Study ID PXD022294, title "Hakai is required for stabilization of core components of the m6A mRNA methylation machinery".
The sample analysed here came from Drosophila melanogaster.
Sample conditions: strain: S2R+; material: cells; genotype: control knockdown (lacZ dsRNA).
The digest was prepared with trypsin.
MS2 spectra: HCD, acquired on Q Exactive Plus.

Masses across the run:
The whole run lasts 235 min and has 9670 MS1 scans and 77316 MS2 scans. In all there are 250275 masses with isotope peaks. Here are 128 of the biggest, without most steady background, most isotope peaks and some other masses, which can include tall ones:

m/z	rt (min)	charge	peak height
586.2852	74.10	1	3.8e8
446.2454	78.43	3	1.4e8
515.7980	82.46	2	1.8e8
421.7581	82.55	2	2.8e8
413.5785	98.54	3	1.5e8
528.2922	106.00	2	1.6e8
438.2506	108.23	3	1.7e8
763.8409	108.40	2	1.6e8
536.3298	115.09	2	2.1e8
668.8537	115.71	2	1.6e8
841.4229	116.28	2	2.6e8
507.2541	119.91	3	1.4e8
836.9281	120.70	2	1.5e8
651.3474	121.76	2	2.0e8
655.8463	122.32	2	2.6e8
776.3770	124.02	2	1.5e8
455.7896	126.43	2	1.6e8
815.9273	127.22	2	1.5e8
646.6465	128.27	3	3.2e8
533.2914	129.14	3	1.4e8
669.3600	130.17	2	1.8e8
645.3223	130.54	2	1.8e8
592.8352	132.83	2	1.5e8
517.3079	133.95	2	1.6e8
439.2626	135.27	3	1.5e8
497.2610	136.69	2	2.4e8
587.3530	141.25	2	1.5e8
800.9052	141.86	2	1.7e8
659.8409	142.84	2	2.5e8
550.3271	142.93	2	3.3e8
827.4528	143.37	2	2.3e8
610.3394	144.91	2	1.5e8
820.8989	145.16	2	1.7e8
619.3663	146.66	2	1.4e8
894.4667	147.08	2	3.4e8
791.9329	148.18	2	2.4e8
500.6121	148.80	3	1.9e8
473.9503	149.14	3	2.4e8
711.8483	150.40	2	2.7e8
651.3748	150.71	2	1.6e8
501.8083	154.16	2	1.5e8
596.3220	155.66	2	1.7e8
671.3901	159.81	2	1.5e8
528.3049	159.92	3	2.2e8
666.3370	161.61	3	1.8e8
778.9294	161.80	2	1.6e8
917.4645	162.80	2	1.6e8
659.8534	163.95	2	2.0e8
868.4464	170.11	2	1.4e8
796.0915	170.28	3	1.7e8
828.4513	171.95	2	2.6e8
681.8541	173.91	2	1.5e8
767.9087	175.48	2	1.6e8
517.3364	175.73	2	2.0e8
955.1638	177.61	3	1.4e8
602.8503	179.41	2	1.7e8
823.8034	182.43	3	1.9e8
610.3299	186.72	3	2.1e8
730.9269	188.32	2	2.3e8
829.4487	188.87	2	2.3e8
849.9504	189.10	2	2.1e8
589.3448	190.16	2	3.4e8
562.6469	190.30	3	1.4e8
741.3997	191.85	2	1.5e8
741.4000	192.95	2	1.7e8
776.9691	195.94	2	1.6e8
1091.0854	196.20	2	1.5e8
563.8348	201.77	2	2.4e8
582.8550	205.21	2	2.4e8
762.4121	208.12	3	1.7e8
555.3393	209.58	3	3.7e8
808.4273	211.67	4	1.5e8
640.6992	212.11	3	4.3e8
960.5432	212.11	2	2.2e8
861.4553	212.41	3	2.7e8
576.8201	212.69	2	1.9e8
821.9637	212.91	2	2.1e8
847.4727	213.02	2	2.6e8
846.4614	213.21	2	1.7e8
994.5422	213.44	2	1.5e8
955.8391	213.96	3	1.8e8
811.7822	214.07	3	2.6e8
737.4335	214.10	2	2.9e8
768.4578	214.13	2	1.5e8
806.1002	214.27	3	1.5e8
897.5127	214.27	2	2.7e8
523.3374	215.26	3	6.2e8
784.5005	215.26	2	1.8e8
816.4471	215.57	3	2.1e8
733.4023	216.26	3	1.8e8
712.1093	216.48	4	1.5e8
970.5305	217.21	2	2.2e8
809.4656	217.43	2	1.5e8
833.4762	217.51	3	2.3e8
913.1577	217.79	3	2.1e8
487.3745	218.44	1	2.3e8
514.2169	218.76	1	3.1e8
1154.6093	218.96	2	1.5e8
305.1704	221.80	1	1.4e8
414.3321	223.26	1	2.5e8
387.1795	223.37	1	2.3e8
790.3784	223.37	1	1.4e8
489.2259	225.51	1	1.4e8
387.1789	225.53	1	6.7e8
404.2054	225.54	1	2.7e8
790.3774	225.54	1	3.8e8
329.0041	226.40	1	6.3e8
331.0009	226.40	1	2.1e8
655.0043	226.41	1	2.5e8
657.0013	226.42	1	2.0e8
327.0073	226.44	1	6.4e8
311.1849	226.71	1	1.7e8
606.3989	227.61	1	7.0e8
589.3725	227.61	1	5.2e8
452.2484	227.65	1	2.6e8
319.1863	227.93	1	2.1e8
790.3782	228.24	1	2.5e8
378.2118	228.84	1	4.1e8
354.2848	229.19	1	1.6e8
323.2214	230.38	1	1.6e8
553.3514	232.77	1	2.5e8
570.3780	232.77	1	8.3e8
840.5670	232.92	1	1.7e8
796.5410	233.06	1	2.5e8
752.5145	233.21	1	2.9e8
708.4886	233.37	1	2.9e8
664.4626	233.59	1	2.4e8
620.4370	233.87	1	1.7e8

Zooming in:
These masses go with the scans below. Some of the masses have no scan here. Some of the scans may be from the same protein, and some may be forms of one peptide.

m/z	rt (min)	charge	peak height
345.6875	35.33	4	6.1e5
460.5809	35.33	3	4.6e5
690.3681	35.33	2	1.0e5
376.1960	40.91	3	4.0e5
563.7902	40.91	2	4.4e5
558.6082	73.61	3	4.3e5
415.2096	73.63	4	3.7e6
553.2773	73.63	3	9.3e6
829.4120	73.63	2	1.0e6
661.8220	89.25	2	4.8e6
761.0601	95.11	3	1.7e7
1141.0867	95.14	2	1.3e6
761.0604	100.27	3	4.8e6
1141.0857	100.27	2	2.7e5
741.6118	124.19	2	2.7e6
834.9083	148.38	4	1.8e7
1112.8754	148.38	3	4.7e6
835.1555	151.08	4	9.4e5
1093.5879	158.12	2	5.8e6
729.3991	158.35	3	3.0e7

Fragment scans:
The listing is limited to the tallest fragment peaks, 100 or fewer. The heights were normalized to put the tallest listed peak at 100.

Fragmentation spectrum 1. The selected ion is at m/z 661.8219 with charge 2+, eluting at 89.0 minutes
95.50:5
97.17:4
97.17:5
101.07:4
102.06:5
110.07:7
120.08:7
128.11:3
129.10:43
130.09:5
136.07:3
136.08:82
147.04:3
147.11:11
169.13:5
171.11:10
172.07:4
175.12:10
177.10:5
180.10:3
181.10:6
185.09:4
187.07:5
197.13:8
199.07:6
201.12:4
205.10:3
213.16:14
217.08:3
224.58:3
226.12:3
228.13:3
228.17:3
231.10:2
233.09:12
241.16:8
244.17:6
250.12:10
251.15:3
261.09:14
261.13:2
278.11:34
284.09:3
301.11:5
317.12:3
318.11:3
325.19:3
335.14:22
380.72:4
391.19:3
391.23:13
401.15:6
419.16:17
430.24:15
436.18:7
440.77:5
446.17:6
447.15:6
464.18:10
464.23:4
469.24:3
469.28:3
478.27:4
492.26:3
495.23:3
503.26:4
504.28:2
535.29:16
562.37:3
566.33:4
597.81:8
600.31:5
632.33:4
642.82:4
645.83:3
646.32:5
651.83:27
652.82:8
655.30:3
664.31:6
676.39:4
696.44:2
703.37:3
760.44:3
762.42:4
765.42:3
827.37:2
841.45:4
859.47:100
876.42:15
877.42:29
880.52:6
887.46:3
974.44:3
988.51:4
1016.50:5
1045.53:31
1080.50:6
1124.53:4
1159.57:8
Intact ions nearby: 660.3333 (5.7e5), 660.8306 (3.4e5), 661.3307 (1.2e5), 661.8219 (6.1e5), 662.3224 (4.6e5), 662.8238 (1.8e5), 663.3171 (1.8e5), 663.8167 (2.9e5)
Hits:
#1 YNGEPVQGSPFK (confidence 0.99)
Source protein: Filamin-A (cher, Q9VEN1)
Ion assignments: 101.07: imm(Q) | 102.06: imm(E) | 120.08: imm(F) | 129.10: y1-H2O | 130.09: y1-NH3 | 136.08: imm(Y) | 147.11: y1 | 169.13: internal PV-CO | 172.07: internal NG | 185.09: internal SP | 187.07: internal GE | 197.13: internal PV | 228.13: internal VQ | 250.12: a2 | 261.09: b2-NH3 | 278.11: b2 | 301.11: internal NGE | 317.12: b3-H2O | 318.11: b3-NH3 | 325.19: internal PVQ | 335.14: b3 | 391.23: y3 | 430.24: y8^2 | 436.18: a4 | 446.17: b4-H2O | 447.15: b4-NH3 | 464.18: b4 | 469.24: internal PVQGS | 478.27: y4 | 535.29: y5 | 646.32: y6-NH3 | 652.82: prec-H2O^2 | 762.42: y7 | 827.37: b8-H2O | 841.45: y8-H2O | 859.47: y8 | 988.51: y9 | 1045.53: y10 | 1159.57: y11

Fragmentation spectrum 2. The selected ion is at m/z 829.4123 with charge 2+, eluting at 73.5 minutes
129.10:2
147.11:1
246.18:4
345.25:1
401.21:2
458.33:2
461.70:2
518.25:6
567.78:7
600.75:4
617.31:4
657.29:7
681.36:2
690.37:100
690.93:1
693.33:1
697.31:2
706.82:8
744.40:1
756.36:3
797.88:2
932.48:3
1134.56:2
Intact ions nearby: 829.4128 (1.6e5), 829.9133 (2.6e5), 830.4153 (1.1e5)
Hits:
#1 YDPREEGSHELVVK (confidence 0.90)
Source protein: Filamin-A (cher, Q9VEN1)
Ion assignments: 129.10: y1-H2O | 147.11: y1 | 246.18: y2 | 345.25: y3 | 458.33: y4 | 600.75: b10^2 | 657.29: b11^2 | 681.36: y12-H2O^2 | 690.37: y12^2 | 706.82: b12^2 | 756.36: b13^2

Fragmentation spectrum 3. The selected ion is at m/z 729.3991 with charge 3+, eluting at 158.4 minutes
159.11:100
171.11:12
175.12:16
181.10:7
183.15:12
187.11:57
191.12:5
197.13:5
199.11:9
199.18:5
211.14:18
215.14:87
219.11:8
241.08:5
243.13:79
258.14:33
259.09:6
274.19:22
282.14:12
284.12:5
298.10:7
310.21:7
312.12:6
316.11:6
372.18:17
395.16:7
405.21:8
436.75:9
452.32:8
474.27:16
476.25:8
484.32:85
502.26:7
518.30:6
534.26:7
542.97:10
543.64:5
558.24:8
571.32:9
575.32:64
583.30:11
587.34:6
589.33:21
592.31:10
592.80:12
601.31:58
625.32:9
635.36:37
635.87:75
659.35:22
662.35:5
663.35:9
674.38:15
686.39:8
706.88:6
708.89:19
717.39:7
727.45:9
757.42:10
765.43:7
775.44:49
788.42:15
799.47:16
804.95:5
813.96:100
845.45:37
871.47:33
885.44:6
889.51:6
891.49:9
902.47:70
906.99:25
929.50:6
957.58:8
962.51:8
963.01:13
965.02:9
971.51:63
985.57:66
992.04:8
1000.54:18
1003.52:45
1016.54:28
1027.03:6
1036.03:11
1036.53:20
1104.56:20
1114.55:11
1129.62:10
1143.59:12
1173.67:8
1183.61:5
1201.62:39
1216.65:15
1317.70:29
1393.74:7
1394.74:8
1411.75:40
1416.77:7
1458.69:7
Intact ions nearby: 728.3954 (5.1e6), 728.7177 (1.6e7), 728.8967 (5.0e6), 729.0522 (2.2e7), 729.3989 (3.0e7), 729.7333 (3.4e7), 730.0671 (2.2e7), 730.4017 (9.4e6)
Hits:
#1 SVAFEKLPLPTTGGNVTAEVR (confidence 0.99)
Source protein: Filamin-A (cher, Q9VEN1)
Ion assignments: 159.11: a2 | 171.11: internal VA | 175.12: y1 | 181.10: internal PT-H2O | 183.15: internal LP-CO | 187.11: b2 | 191.12: internal AF-CO | 199.11: internal PT | 211.14: internal LP | 219.11: internal AF | 258.14: b3 | 274.19: y2 | 405.21: b4 | 436.75: b8^2 | 452.32: internal KLPL | 474.27: y4 | 476.25: internal AFEK | 502.26: y10^2 | 518.30: internal FEKL | 534.26: b5 | 575.32: y5 | 592.31: y12-H2O^2 | 592.80: y12-NH3^2 | 601.31: y12^2 | 662.35: b6 | 674.38: y6 | 757.42: b7-H2O | 775.44: b7 | 788.42: y7 | 845.45: y8 | 885.44: y9-NH3 | 891.49: y17^2 | 902.47: y9 | 957.58: a9 | 965.02: y18^2 | 985.57: b9 | 992.04: y19-NH3^2 | 1000.54: y19^2 | 1003.52: y10 | 1104.56: y11 | 1183.61: y12-H2O | 1201.62: y12 | 1393.74: y14-H2O | 1394.74: y14-NH3 | 1411.75: y14

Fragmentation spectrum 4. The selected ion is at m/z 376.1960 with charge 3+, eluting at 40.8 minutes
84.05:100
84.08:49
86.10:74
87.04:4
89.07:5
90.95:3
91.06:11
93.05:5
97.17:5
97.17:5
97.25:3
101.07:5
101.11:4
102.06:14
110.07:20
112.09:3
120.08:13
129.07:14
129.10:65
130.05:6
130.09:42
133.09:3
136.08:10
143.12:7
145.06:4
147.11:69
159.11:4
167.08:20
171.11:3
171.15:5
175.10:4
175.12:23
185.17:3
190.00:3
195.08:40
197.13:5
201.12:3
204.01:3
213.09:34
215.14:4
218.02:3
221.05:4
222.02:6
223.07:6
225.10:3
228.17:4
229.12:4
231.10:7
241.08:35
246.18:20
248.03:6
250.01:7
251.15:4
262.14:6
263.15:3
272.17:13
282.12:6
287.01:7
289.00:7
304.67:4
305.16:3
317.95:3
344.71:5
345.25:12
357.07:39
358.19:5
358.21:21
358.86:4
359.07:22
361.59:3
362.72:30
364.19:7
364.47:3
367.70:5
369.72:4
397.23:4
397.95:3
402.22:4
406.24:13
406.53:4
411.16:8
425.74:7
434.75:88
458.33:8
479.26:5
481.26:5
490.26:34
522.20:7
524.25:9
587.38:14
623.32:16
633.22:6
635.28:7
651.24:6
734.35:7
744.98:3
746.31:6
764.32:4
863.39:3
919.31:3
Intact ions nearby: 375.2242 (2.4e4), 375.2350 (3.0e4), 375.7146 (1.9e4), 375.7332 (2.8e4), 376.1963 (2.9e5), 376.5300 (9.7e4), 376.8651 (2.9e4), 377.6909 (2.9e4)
Compared with scan 2, the neutral mass is about 531.24 Da lighter. Shared peaks include scan 2's y1, y2, y3 and y4.
Hits:
#1 EEGSHELVVK (confidence 0.99)
Source protein: Filamin-A (cher, Q9VEN1)
Ion assignments: 84.05: imm(E-H2O) | 84.08: imm(K-NH3) | 86.10: imm(L/I) | 101.11: imm(K) | 102.06: a1 | 110.07: imm(H) | 129.10: y1-H2O | 130.09: y1-NH3 | 147.11: y1 | 228.17: y2-H2O | 231.10: a2 | 241.08: b2-H2O | 246.18: y2 | 282.12: internal GSH | 345.25: y3 | 362.72: y6^2 | 397.23: y7-H2O^2 | 406.24: y7^2 | 411.16: internal EGSH | 425.74: y8-H2O^2 | 434.75: y8^2 | 458.33: y4 | 479.26: internal HELV | 490.26: y9-H2O^2 | 522.20: b5-H2O | 587.38: y5 | 651.24: b6-H2O | 764.32: b7-H2O | 863.39: b8-H2O

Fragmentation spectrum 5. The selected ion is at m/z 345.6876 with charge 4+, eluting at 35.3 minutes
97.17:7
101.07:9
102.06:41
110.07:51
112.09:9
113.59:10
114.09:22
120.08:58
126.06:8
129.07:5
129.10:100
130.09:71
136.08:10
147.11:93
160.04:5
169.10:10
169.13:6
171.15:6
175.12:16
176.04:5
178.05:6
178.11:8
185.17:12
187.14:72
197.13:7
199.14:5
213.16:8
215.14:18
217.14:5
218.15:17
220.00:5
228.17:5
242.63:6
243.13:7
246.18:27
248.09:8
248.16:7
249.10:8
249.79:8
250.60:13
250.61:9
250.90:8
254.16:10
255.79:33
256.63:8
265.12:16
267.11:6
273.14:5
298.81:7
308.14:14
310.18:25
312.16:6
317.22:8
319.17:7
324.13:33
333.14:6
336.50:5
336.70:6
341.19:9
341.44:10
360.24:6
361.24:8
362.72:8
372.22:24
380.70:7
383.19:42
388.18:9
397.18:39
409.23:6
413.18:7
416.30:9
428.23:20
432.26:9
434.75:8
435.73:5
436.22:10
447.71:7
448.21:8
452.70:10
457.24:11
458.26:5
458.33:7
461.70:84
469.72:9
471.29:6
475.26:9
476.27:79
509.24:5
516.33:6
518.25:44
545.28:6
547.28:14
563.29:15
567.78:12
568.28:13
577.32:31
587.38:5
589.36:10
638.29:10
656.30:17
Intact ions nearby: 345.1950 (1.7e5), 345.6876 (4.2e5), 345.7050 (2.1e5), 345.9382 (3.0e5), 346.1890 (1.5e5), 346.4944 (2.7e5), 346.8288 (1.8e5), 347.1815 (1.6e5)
Against scan 4, the neutral mass is about 253.16 Da heavier. Shared peaks include scan 4's y1, y2, y4, y5, y6^2 and y8^2.
Hits:
#1 PREEGSHELVVK (confidence 0.99)
Source protein: Filamin-A (cher, Q9VEN1)
Ion assignments: 102.06: imm(E) | 110.07: imm(H) | 112.09: imm(R-NH3) | 129.10: y1-H2O | 130.09: y1-NH3 | 147.11: y1 | 228.17: y2-H2O | 246.18: y2 | 254.16: b2 | 256.63: b4^2 | 265.12: b7^3 | 308.14: b8^3 | 341.19: prec-H2O^4 | 341.44: prec-H2O^4 isotope | 362.72: y6^2 | 388.18: b7-H2O^2 | 397.18: b7^2 | 428.23: y11^3 | 434.75: y8^2 | 452.70: b8-H2O^2 | 458.33: y4 | 461.70: b8^2 | 509.24: b9-H2O^2 | 518.25: b9^2 | 567.78: b10^2 | 568.28: b10^2 isotope | 587.38: y5 | 638.29: b6-H2O | 656.30: b6

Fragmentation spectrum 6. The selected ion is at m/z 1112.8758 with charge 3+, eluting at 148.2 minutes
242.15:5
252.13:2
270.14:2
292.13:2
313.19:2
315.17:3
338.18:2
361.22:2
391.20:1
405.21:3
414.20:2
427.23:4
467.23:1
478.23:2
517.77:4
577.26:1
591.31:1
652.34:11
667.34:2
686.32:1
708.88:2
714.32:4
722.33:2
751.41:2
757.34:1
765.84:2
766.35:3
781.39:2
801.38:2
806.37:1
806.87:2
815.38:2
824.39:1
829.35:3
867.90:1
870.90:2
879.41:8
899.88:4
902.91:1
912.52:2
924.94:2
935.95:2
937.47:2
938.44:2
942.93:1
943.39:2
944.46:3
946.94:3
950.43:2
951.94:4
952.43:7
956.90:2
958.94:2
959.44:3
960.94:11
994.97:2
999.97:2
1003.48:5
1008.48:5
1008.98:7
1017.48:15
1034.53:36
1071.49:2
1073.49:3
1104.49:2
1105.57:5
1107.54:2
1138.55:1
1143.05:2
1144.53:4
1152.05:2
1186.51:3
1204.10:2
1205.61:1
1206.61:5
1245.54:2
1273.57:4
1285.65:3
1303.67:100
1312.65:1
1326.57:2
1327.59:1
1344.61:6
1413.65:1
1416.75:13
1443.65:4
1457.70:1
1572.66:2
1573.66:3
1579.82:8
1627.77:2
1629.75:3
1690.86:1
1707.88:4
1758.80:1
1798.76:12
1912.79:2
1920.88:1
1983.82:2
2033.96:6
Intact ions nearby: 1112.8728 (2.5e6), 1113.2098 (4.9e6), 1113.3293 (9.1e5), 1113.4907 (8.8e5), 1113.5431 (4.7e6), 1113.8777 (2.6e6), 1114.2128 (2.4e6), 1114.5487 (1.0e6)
Hits:
#1 ADINYHDNKDGTVSVQYLPTAPGEYQVSVR (confidence 0.99)
Source protein: Filamin-A (cher, Q9VEN1)
Ion assignments: 252.13: internal PTA-H2O | 270.14: internal PTA | 292.13: internal QY | 315.17: internal SVQ | 361.22: y3 | 391.20: internal INY | 405.21: internal QYL | 414.20: b4 | 478.23: internal SVQY | 517.77: y9^2 | 577.26: b5 | 652.34: y12^2 | 686.32: a6 | 708.88: y13^2 | 714.32: b6 | 722.33: b13^2 | 751.41: y6 | 765.84: b14^2 | 766.35: b14^2 isotope | 806.37: b15-H2O^2 | 806.87: b15-NH3^2 | 815.38: b15^2 | 829.35: b7 | 870.90: b16-NH3^2 | 879.41: b16^2 | 937.47: y8 | 943.39: b8 | 951.94: b17-H2O^2 | 952.43: b17-NH3^2 | 960.94: b17^2 | 1008.48: b18-H2O^2 | 1008.98: b18-NH3^2 | 1017.48: b18^2 | 1034.53: y9 | 1071.49: b9 | 1105.57: y10 | 1107.54: b20-H2O^2 | 1143.05: b21-H2O^2 | 1152.05: b21^2 | 1186.51: b10 | 1206.61: y11 | 1285.65: y12-H2O | 1303.67: y12 | 1326.57: b12-H2O | 1416.75: y13 | 1443.65: b13 | 1579.82: y14 | 1629.75: b15 | 1707.88: y15 | 1920.88: b17 | 2033.96: b18

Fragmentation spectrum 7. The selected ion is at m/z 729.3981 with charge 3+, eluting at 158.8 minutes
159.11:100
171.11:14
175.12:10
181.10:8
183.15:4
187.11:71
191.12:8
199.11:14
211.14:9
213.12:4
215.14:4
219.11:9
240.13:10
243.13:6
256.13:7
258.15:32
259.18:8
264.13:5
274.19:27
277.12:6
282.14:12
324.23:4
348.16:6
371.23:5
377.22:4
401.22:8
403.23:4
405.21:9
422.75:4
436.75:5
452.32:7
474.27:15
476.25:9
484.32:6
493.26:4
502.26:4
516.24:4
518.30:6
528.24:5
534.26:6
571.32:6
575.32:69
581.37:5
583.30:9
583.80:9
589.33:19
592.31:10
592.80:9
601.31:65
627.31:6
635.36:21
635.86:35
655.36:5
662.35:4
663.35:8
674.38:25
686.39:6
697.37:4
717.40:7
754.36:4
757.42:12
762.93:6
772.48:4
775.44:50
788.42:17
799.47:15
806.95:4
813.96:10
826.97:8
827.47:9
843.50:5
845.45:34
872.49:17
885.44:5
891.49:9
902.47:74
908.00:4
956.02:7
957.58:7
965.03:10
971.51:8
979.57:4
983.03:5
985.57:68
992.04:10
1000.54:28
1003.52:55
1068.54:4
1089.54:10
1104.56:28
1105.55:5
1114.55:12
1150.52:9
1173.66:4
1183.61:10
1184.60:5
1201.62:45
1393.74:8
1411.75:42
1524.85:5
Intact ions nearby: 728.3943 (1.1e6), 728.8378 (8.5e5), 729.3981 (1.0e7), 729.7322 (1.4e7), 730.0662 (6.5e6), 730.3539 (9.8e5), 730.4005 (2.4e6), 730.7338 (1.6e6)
The same precursor as scan 3 and at about the same time. Shared peaks include scan 3's y10^2, y11, y12, y12^2, y14, y17^2, y18^2 and y19^2.
Hits:
#1 SVAFEKLPLPTTGGNVTAEVR (confidence 0.99)
Source protein: Filamin-A (cher, Q9VEN1)
Ion assignments: 159.11: a2 | 171.11: internal VA | 175.12: y1 | 181.10: internal PT-H2O | 183.15: internal LP-CO | 187.11: b2 | 191.12: internal AF-CO | 199.11: internal PT | 211.14: internal LP | 219.11: internal AF | 240.13: b3-H2O | 258.15: b3 | 274.19: y2 | 277.12: internal FE | 324.23: internal LPL | 348.16: internal AFE | 371.23: internal EKL | 377.22: a4 | 403.23: y3 | 405.21: b4 | 436.75: b8^2 | 452.32: internal KLPL | 474.27: y4 | 476.25: internal AFEK | 493.26: y10-H2O^2 | 502.26: y10^2 | 516.24: b5-H2O | 518.30: internal FEKL | 528.24: internal PTTGGN | 534.26: b5 | 575.32: y5 | 592.31: y12-H2O^2 | 592.80: y12-NH3^2 | 601.31: y12^2 | 662.35: b6 | 674.38: y6 | 697.37: y14-H2O^2 | 757.42: b7-H2O | 762.93: y15^2 | 775.44: b7 | 788.42: y7 | 826.97: y16^2 | 827.47: y16^2 isotope | 845.45: y8 | 872.49: b8 | 885.44: y9-NH3 | 891.49: y17^2 | 902.47: y9 | 956.02: y18-H2O^2 | 957.58: a9 | 965.03: y18^2 | 985.57: b9 | 992.04: y19-NH3^2 | 1000.54: y19^2 | 1003.52: y10 | 1104.56: y11 | 1183.61: y12-H2O | 1184.60: y12-NH3 | 1201.62: y12 | 1393.74: y14-H2O | 1411.75: y14 | 1524.85: y15

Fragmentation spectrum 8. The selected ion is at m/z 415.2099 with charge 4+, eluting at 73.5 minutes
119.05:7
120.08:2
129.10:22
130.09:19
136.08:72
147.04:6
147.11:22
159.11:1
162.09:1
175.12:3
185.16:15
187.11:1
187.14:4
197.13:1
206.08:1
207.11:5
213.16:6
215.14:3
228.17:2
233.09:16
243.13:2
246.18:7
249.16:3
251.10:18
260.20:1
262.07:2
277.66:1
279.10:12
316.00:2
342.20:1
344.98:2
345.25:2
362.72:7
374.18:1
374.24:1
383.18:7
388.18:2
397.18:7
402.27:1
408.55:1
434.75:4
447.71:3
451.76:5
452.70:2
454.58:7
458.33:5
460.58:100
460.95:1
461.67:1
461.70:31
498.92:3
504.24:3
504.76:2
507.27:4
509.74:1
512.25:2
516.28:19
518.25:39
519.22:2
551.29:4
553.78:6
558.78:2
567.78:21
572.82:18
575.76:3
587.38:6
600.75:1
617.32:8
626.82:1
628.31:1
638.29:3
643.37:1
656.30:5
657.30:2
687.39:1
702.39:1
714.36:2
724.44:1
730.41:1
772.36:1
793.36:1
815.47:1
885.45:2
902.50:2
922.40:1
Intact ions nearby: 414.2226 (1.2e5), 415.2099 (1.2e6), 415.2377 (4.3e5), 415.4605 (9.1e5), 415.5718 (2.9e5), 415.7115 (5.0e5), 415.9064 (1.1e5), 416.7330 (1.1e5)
The same neutral mass as scan 2, at another charge and at about the same time. Shared peaks include that scan's b10^2, b11^2, y1, y2, y3 and y4.
Hits:
#1 YDPREEGSHELVVK (confidence 0.99)
Source protein: Filamin-A (cher, Q9VEN1)
Ion assignments: 129.10: y1-H2O | 130.09: y1-NH3 | 136.08: imm(Y) | 147.11: y1 | 185.16: internal LV-CO | 213.16: internal LV | 215.14: internal EL-CO | 228.17: y2-H2O | 243.13: internal EL | 246.18: y2 | 251.10: a2 | 279.10: b2 | 342.20: internal ELV | 345.25: y3 | 362.72: y6^2 | 434.75: y8^2 | 458.33: y4 | 460.58: y12^3 | 498.92: y13^3 | 512.25: internal PREE | 587.38: y5 | 600.75: b10^2 | 656.30: internal PREEGS | 657.30: b11^2 | 724.44: y6

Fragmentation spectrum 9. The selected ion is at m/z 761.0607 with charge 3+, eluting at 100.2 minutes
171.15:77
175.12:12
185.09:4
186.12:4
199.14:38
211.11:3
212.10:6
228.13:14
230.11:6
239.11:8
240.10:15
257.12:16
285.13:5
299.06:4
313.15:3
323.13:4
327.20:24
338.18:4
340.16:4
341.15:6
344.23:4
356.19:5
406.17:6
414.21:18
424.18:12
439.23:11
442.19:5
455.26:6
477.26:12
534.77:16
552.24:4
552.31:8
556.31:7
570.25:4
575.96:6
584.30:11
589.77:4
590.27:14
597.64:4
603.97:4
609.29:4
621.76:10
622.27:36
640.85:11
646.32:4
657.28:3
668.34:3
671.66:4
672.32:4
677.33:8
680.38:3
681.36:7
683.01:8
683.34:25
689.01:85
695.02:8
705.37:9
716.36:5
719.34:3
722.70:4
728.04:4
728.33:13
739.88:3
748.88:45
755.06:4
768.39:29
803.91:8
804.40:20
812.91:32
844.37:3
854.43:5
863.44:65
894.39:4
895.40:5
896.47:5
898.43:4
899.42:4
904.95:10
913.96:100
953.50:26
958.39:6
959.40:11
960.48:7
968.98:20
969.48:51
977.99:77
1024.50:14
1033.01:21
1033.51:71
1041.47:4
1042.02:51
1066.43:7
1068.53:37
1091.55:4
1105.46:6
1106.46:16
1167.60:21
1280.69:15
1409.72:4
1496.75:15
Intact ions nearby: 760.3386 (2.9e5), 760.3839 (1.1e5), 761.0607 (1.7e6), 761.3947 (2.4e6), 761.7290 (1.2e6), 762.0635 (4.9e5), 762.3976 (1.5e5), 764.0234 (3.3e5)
Hits:
#1 VVQQTTQSELVN(+0.98)GKSEITYR (confidence 0.99)
Source protein: Filamin-A (cher, Q9VEN1)
Ion assignments: 171.15: a2 | 175.12: y1 | 186.12: internal GK | 199.14: b2 | 212.10: internal QT-H2O | 228.13: internal VQ | 230.11: internal QT | 257.12: internal QQ | 327.20: b3 | 338.18: y2 | 356.19: internal VQQ | 439.23: y3 | 455.26: b4 | 477.26: y8^2 | 534.77: y9^2 | 552.31: y4 | 556.31: b5 | 584.30: y10^2 | 640.85: y11^2 | 681.36: y5 | 695.02: y18^3 | 705.37: y12^2 | 728.04: y19^3 | 739.88: y13-H2O^2 | 748.88: y13^2 | 755.06: prec-H2O^3 | 768.39: y6 | 803.91: y14-H2O^2 | 804.40: y14-NH3^2 | 812.91: y14^2 | 854.43: b8-H2O | 863.44: y15^2 | 904.95: y16-H2O^2 | 913.96: y16^2 | 953.50: y8 | 968.98: y17-H2O^2 | 969.48: y17-NH3^2 | 977.99: y17^2 | 1033.01: y18-H2O^2 | 1033.51: y18-NH3^2 | 1042.02: y18^2 | 1068.53: y9 | 1091.55: y19^2 | 1167.60: y10 | 1280.69: y11 | 1409.72: y12 | 1496.75: y13

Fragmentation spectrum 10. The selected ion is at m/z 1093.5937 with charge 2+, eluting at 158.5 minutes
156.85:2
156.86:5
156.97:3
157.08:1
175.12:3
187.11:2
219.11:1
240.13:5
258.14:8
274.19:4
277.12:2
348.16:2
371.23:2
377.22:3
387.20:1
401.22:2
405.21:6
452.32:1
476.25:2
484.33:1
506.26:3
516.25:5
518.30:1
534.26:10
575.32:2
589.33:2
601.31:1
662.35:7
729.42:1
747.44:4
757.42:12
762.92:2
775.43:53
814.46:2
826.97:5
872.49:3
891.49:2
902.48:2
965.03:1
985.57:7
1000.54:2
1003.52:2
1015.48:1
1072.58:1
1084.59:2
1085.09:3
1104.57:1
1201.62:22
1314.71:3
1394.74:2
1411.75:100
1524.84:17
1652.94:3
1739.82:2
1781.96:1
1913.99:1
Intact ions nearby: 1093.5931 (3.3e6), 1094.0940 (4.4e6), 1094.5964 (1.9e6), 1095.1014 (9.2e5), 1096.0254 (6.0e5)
Same neutral mass as scan 7, at another charge and at about the same time. Recurring here: scan 7's y12^2, y14, y15, y15^2, y16^2, y17^2, y18^2 and y19^2.
Hits:
#1 SVAFEKLPLPTTGGNVTAEVR (confidence 0.99)
Source protein: Filamin-A (cher, Q9VEN1)
Ion assignments: 175.12: y1 | 187.11: b2 | 219.11: internal AF | 240.13: b3-H2O | 258.14: b3 | 274.19: y2 | 277.12: internal FE | 348.16: internal AFE | 371.23: internal EKL | 377.22: a4 | 387.20: b4-H2O | 405.21: b4 | 452.32: internal KLPL | 476.25: internal AFEK | 506.26: a5 | 516.25: b5-H2O | 518.30: internal FEKL | 534.26: b5 | 575.32: y5 | 601.31: y12^2 | 662.35: b6 | 747.44: a7 | 757.42: b7-H2O | 762.92: y15^2 | 775.43: b7 | 826.97: y16^2 | 872.49: b8 | 891.49: y17^2 | 902.48: y9 | 965.03: y18^2 | 985.57: b9 | 1000.54: y19^2 | 1003.52: y10 | 1084.59: prec-H2O^2 | 1085.09: prec-NH3^2 | 1104.57: y11 | 1201.62: y12 | 1314.71: y13 | 1394.74: y14-NH3 | 1411.75: y14 | 1524.84: y15 | 1652.94: y16 | 1781.96: y17

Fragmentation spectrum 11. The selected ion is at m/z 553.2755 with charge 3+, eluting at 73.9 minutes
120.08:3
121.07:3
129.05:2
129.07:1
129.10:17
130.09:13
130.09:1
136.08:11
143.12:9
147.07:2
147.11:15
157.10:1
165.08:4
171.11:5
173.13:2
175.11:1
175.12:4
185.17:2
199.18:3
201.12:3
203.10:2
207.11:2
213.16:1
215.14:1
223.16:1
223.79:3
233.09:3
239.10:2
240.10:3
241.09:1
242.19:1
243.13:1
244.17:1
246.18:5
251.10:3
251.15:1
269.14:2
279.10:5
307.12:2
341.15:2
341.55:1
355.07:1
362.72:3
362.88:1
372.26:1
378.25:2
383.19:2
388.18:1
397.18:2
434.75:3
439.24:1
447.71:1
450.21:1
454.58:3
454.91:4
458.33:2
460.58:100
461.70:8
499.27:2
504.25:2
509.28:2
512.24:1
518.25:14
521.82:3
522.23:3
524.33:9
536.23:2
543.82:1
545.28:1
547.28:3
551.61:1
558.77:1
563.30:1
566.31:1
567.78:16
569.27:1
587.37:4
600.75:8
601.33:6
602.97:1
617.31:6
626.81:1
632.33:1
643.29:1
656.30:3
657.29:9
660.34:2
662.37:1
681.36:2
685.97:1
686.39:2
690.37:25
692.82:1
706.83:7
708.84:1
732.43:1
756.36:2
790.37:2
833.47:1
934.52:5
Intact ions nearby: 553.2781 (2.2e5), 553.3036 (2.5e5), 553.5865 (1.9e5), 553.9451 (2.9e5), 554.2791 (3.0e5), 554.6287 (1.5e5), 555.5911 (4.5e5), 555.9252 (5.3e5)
Same neutral mass as scan 2, in a different charge state and at about the same time. Shared peaks include scan 2's b10^2, b11^2, b12^2, b13^2, y1, y2, y4 and y12^2.
Hits:
#1 YDPREEGSHELVVK (confidence 0.99)
Source protein: Filamin-A (cher, Q9VEN1)
Ion assignments: 129.10: y1-H2O | 130.09: y1-NH3 | 136.08: imm(Y) | 147.11: y1 | 173.13: y3^2 | 246.18: y2 | 251.10: a2 | 279.10: b2 | 362.72: y6^2 | 434.75: y8^2 | 458.33: y4 | 460.58: y12^3 | 499.27: y9^2 | 512.24: internal PREE | 536.23: b9^2 | 547.28: prec-H2O^3 | 569.27: internal PREEG | 587.37: y5 | 600.75: b10^2 | 656.30: internal PREEGS | 657.29: b11^2 | 681.36: y12-H2O^2 | 690.37: y12^2 | 706.83: b12^2 | 756.36: b13^2

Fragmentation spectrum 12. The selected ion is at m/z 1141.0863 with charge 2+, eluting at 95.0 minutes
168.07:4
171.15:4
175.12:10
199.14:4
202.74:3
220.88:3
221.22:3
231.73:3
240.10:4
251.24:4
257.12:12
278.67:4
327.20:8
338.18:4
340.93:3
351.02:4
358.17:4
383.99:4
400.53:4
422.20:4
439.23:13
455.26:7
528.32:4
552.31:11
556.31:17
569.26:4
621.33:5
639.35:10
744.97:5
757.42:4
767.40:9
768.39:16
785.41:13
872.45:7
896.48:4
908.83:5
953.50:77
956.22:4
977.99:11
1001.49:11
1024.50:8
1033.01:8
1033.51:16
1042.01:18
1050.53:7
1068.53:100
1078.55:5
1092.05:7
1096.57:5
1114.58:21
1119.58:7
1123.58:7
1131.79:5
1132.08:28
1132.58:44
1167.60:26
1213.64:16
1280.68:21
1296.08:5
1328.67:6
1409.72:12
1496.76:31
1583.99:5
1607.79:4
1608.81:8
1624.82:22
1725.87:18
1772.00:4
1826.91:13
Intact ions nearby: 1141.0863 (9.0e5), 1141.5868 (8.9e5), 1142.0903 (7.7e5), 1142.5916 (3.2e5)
Same neutral mass as scan 9, at another charge, but 5 min earlier. Recurring here: that scan's y8, y9, y10, y11, y12, y13, y17^2 and y18^2.
Hits:
#1 VVQQTTQSELVN(+0.98)GKSEITYR (confidence 0.99)
Source protein: Filamin-A (cher, Q9VEN1)
Ion assignments: 171.15: a2 | 175.12: y1 | 199.14: b2 | 257.12: internal QQ | 327.20: b3 | 338.18: y2 | 358.17: internal QQT | 422.20: y3-NH3 | 439.23: y3 | 455.26: b4 | 528.32: a5 | 552.31: y4 | 556.31: b5 | 639.35: b6-H2O | 757.42: a7 | 767.40: b7-H2O | 768.39: y6 | 785.41: b7 | 872.45: b8 | 896.48: y7 | 953.50: y8 | 977.99: y17^2 | 1001.49: b9 | 1033.01: y18-H2O^2 | 1033.51: y18-NH3^2 | 1042.01: y18^2 | 1050.53: y9-H2O | 1068.53: y9 | 1096.57: b10-H2O | 1114.58: b10 | 1132.08: prec-H2O^2 | 1132.58: prec-NH3^2 | 1167.60: y10 | 1213.64: b11 | 1280.68: y11 | 1328.67: b12 | 1409.72: y12 | 1496.76: y13 | 1607.79: y14-NH3 | 1624.82: y14 | 1725.87: y15 | 1826.91: y16

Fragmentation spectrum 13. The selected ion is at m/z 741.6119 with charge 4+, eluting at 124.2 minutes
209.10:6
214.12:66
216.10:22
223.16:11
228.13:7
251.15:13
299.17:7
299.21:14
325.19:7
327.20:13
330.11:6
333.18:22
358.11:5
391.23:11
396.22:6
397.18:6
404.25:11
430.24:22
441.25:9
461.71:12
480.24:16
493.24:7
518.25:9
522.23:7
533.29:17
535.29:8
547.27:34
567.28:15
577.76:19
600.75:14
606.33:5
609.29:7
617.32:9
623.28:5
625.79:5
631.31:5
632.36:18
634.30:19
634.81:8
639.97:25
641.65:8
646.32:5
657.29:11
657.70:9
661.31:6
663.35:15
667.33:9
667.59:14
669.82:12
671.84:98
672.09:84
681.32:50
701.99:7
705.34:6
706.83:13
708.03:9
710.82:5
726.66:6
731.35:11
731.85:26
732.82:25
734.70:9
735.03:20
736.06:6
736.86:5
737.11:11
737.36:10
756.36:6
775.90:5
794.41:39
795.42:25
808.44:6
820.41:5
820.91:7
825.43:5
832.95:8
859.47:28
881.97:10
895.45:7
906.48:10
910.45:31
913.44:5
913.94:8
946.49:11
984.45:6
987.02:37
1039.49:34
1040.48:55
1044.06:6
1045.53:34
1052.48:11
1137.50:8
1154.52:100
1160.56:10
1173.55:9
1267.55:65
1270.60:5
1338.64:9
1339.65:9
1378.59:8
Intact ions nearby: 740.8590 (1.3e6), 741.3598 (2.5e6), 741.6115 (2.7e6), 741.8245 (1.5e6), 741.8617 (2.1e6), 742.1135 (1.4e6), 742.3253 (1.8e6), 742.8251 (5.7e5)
Hits:
#1 YDPREEGSHELVVKYN(+0.98)GEPVQGSPFK at M+1 (confidence 0.90)
Source protein: Filamin-A (cher, Q9VEN1)
Ion assignments: 391.23: y3 | 430.24: y8^2 | 535.29: y5 | 547.27: b14^3 | 600.75: b10^2 | 639.97: b16^3 | 646.32: y6-NH3 | 657.29: b11^2 | 663.35: y6 | 671.84: y24^4 | 672.09: y24^4 isotope | 701.99: b18^3 | 706.83: b12^2 | 736.86: prec-H2O^4 | 737.11: prec-NH3^4 | 737.36: prec-NH3^4 isotope | 756.36: b13^2 | 775.90: y14^2 | 820.41: b14^2 | 820.91: b14^2 isotope | 825.43: y15^2 | 859.47: y8 | 881.97: y16^2 | 895.45: y24^3 | 946.49: y17^2 | 1045.53: y10 | 1052.48: b18^2 | 1160.56: y11

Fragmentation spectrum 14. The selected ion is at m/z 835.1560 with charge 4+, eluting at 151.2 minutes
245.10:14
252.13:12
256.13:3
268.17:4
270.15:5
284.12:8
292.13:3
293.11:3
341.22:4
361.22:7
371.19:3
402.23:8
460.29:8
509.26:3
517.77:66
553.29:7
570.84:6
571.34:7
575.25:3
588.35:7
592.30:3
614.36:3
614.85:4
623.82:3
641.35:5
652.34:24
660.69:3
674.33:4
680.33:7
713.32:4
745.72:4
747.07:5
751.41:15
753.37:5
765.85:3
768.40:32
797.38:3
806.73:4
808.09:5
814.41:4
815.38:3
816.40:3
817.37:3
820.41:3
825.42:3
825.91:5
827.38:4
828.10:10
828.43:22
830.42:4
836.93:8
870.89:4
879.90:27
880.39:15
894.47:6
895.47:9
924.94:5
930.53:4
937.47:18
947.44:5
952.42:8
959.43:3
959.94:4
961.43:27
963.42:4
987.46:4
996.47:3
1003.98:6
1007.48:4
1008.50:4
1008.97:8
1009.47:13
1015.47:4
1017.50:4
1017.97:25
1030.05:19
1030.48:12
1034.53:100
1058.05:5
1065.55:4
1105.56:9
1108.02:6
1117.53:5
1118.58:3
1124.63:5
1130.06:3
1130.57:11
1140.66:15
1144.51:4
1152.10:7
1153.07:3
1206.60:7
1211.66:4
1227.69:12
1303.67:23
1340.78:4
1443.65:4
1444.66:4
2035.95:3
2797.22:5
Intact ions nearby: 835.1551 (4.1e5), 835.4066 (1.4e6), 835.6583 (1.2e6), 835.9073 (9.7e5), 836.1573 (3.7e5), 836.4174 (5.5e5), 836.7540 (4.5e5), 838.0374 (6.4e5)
Compared with scan 6, the neutral mass is about 0.99 Da heavier. Recurring here: that scan's y6, y8, y9, y9^2, y10, y11, y12 and y12^2. Shifted by that mass, divided by the ion's charge: that scan's b16^2 to 879.90, b17^2 to 961.43, b18^2 to 1017.97.
Hits:
#1 ADINYHDNKDGTVSVQ(+0.98)YLPTAPGEYQVSVR (confidence 0.90)
Source protein: Filamin-A (cher, Q9VEN1)
Ion assignments: 252.13: internal PTA-H2O | 270.15: internal PTA | 284.12: internal PGE | 292.13: internal YQ | 293.11: internal Q(+0.98)Y | 361.22: y3 | 460.29: y4 | 509.26: y9-NH3^2 | 517.77: y9^2 | 553.29: y10^2 | 575.25: internal PGEYQ | 588.35: y5 | 652.34: y12^2 | 713.32: b13-H2O^2 | 751.41: y6 | 765.85: b14^2 | 815.38: b15^2 | 870.89: b16-H2O^2 | 879.90: b16^2 | 937.47: y8 | 952.42: b17-H2O^2 | 961.43: b17^2 | 1008.97: b18-H2O^2 | 1009.47: b18-NH3^2 | 1017.50: y9-NH3 | 1017.97: b18^2 | 1034.53: y9 | 1105.56: y10 | 1108.02: b20-H2O^2 | 1206.60: y11 | 1303.67: y12 | 1443.65: b13 | 1444.66: b13 isotope

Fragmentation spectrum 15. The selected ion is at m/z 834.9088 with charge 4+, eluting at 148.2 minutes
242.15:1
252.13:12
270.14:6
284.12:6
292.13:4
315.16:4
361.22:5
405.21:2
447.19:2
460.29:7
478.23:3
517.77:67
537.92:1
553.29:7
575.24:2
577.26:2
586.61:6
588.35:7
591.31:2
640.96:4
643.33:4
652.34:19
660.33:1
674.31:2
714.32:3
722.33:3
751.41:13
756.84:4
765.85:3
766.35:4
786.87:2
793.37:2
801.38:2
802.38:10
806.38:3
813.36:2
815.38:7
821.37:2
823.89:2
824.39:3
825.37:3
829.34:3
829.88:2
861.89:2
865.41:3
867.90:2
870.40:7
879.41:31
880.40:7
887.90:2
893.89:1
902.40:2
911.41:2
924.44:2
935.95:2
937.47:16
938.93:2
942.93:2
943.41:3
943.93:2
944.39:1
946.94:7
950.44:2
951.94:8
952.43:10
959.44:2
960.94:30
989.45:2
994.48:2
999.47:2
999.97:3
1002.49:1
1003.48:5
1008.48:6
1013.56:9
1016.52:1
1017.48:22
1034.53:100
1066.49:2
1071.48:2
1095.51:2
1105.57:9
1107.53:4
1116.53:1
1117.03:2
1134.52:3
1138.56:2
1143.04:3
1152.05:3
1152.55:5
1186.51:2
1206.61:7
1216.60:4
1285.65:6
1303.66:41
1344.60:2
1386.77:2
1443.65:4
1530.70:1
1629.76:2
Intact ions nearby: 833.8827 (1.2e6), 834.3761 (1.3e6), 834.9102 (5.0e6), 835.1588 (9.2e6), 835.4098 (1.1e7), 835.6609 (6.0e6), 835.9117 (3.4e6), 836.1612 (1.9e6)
Same neutral mass as scan 6, in a different charge state and at about the same time. The peaks in common include scan 6's y6, y8, y9, y9^2, y10, y11, y12 and y12^2.
Hits:
#1 ADINYHDNKDGTVSVQYLPTAPGEYQVSVR (confidence 0.99)
Source protein: Filamin-A (cher, Q9VEN1)
Ion assignments: 361.22: y3 | 447.19: internal PGEY | 460.29: y4 | 478.23: internal SVQY | 517.77: y9^2 | 553.29: y10^2 | 575.24: internal PGEYQ | 577.26: b5 | 586.61: b16^3 | 588.35: y5 | 640.96: b17^3 | 643.33: y12-H2O^2 | 652.34: y12^2 | 714.32: b6 | 722.33: b13^2 | 751.41: y6 | 756.84: b14-H2O^2 | 765.85: b14^2 | 766.35: b14^2 isotope | 806.38: b15-H2O^2 | 815.38: b15^2 | 829.34: b7 | 870.40: b16-H2O^2 | 879.41: b16^2 | 937.47: y8 | 951.94: b17-H2O^2 | 952.43: b17-NH3^2 | 960.94: b17^2 | 1008.48: b18-H2O^2 | 1016.52: y9-H2O | 1017.48: b18^2 | 1034.53: y9 | 1071.48: b9 | 1105.57: y10 | 1107.53: b20-H2O^2 | 1116.53: b20^2 | 1117.03: b20^2 isotope | 1143.04: b21-H2O^2 | 1152.05: b21^2 | 1152.55: b21^2 isotope | 1186.51: b10 | 1206.61: y11 | 1285.65: y12-H2O | 1303.66: y12 | 1443.65: b13 | 1629.76: b15

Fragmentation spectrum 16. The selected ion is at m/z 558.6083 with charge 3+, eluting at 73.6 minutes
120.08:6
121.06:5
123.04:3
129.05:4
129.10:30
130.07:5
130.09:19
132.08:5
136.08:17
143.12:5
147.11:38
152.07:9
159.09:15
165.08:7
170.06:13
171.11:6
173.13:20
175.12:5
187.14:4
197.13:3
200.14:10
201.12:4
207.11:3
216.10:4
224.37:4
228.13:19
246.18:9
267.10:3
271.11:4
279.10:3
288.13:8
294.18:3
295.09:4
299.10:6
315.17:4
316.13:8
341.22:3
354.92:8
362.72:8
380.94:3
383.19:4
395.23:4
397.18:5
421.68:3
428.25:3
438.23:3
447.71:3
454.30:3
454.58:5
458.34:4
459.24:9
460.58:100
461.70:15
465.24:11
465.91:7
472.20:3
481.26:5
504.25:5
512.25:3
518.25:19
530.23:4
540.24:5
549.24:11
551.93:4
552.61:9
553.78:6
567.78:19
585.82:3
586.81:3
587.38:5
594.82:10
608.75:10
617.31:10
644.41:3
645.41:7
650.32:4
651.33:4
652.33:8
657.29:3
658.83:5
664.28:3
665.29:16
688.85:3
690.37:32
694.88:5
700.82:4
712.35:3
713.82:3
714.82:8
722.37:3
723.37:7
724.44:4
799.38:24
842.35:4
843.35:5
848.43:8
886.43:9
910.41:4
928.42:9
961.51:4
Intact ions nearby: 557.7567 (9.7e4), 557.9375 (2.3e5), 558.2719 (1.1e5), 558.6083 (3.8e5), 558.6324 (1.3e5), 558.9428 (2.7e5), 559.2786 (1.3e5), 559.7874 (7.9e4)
Hits: no reliable match

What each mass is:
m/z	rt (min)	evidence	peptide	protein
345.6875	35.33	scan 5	PREEGSHELVVK	cher
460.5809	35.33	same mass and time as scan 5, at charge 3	PREEGSHELVVK	cher
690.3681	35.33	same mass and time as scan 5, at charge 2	PREEGSHELVVK	cher
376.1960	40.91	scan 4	EEGSHELVVK	cher
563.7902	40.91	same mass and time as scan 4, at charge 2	EEGSHELVVK	cher
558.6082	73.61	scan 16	no label	-
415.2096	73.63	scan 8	YDPREEGSHELVVK	cher
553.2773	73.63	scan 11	YDPREEGSHELVVK	cher
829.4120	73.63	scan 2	YDPREEGSHELVVK	cher
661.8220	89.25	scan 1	YNGEPVQGSPFK	cher
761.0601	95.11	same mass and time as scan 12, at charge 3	VVQQTTQSELVN(+0.98)GKSEITYR	cher
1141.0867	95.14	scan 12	VVQQTTQSELVN(+0.98)GKSEITYR	cher
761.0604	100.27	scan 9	VVQQTTQSELVN(+0.98)GKSEITYR	cher
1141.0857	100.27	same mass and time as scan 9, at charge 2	VVQQTTQSELVN(+0.98)GKSEITYR	cher
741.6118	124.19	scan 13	YDPREEGSHELVVKYN(+0.98)GEPVQGSPFK at M+1	cher
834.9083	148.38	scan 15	ADINYHDNKDGTVSVQYLPTAPGEYQVSVR	cher
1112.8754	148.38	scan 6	ADINYHDNKDGTVSVQYLPTAPGEYQVSVR	cher
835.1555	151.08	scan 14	ADINYHDNKDGTVSVQ(+0.98)YLPTAPGEYQVSVR	cher
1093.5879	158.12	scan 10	SVAFEKLPLPTTGGNVTAEVR	cher
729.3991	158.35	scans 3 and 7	SVAFEKLPLPTTGGNVTAEVR	cher

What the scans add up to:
- Scans 1, 2, 3, 4, 5, 6, 7, 8, 9, 10, 11, 12, 13, 14 and 15: 8 peptides of Filamin-A (cher, Q9VEN1). These scans cover residues 1332-1372, 1395-1420 and 1471-1500 of its 2210 residues.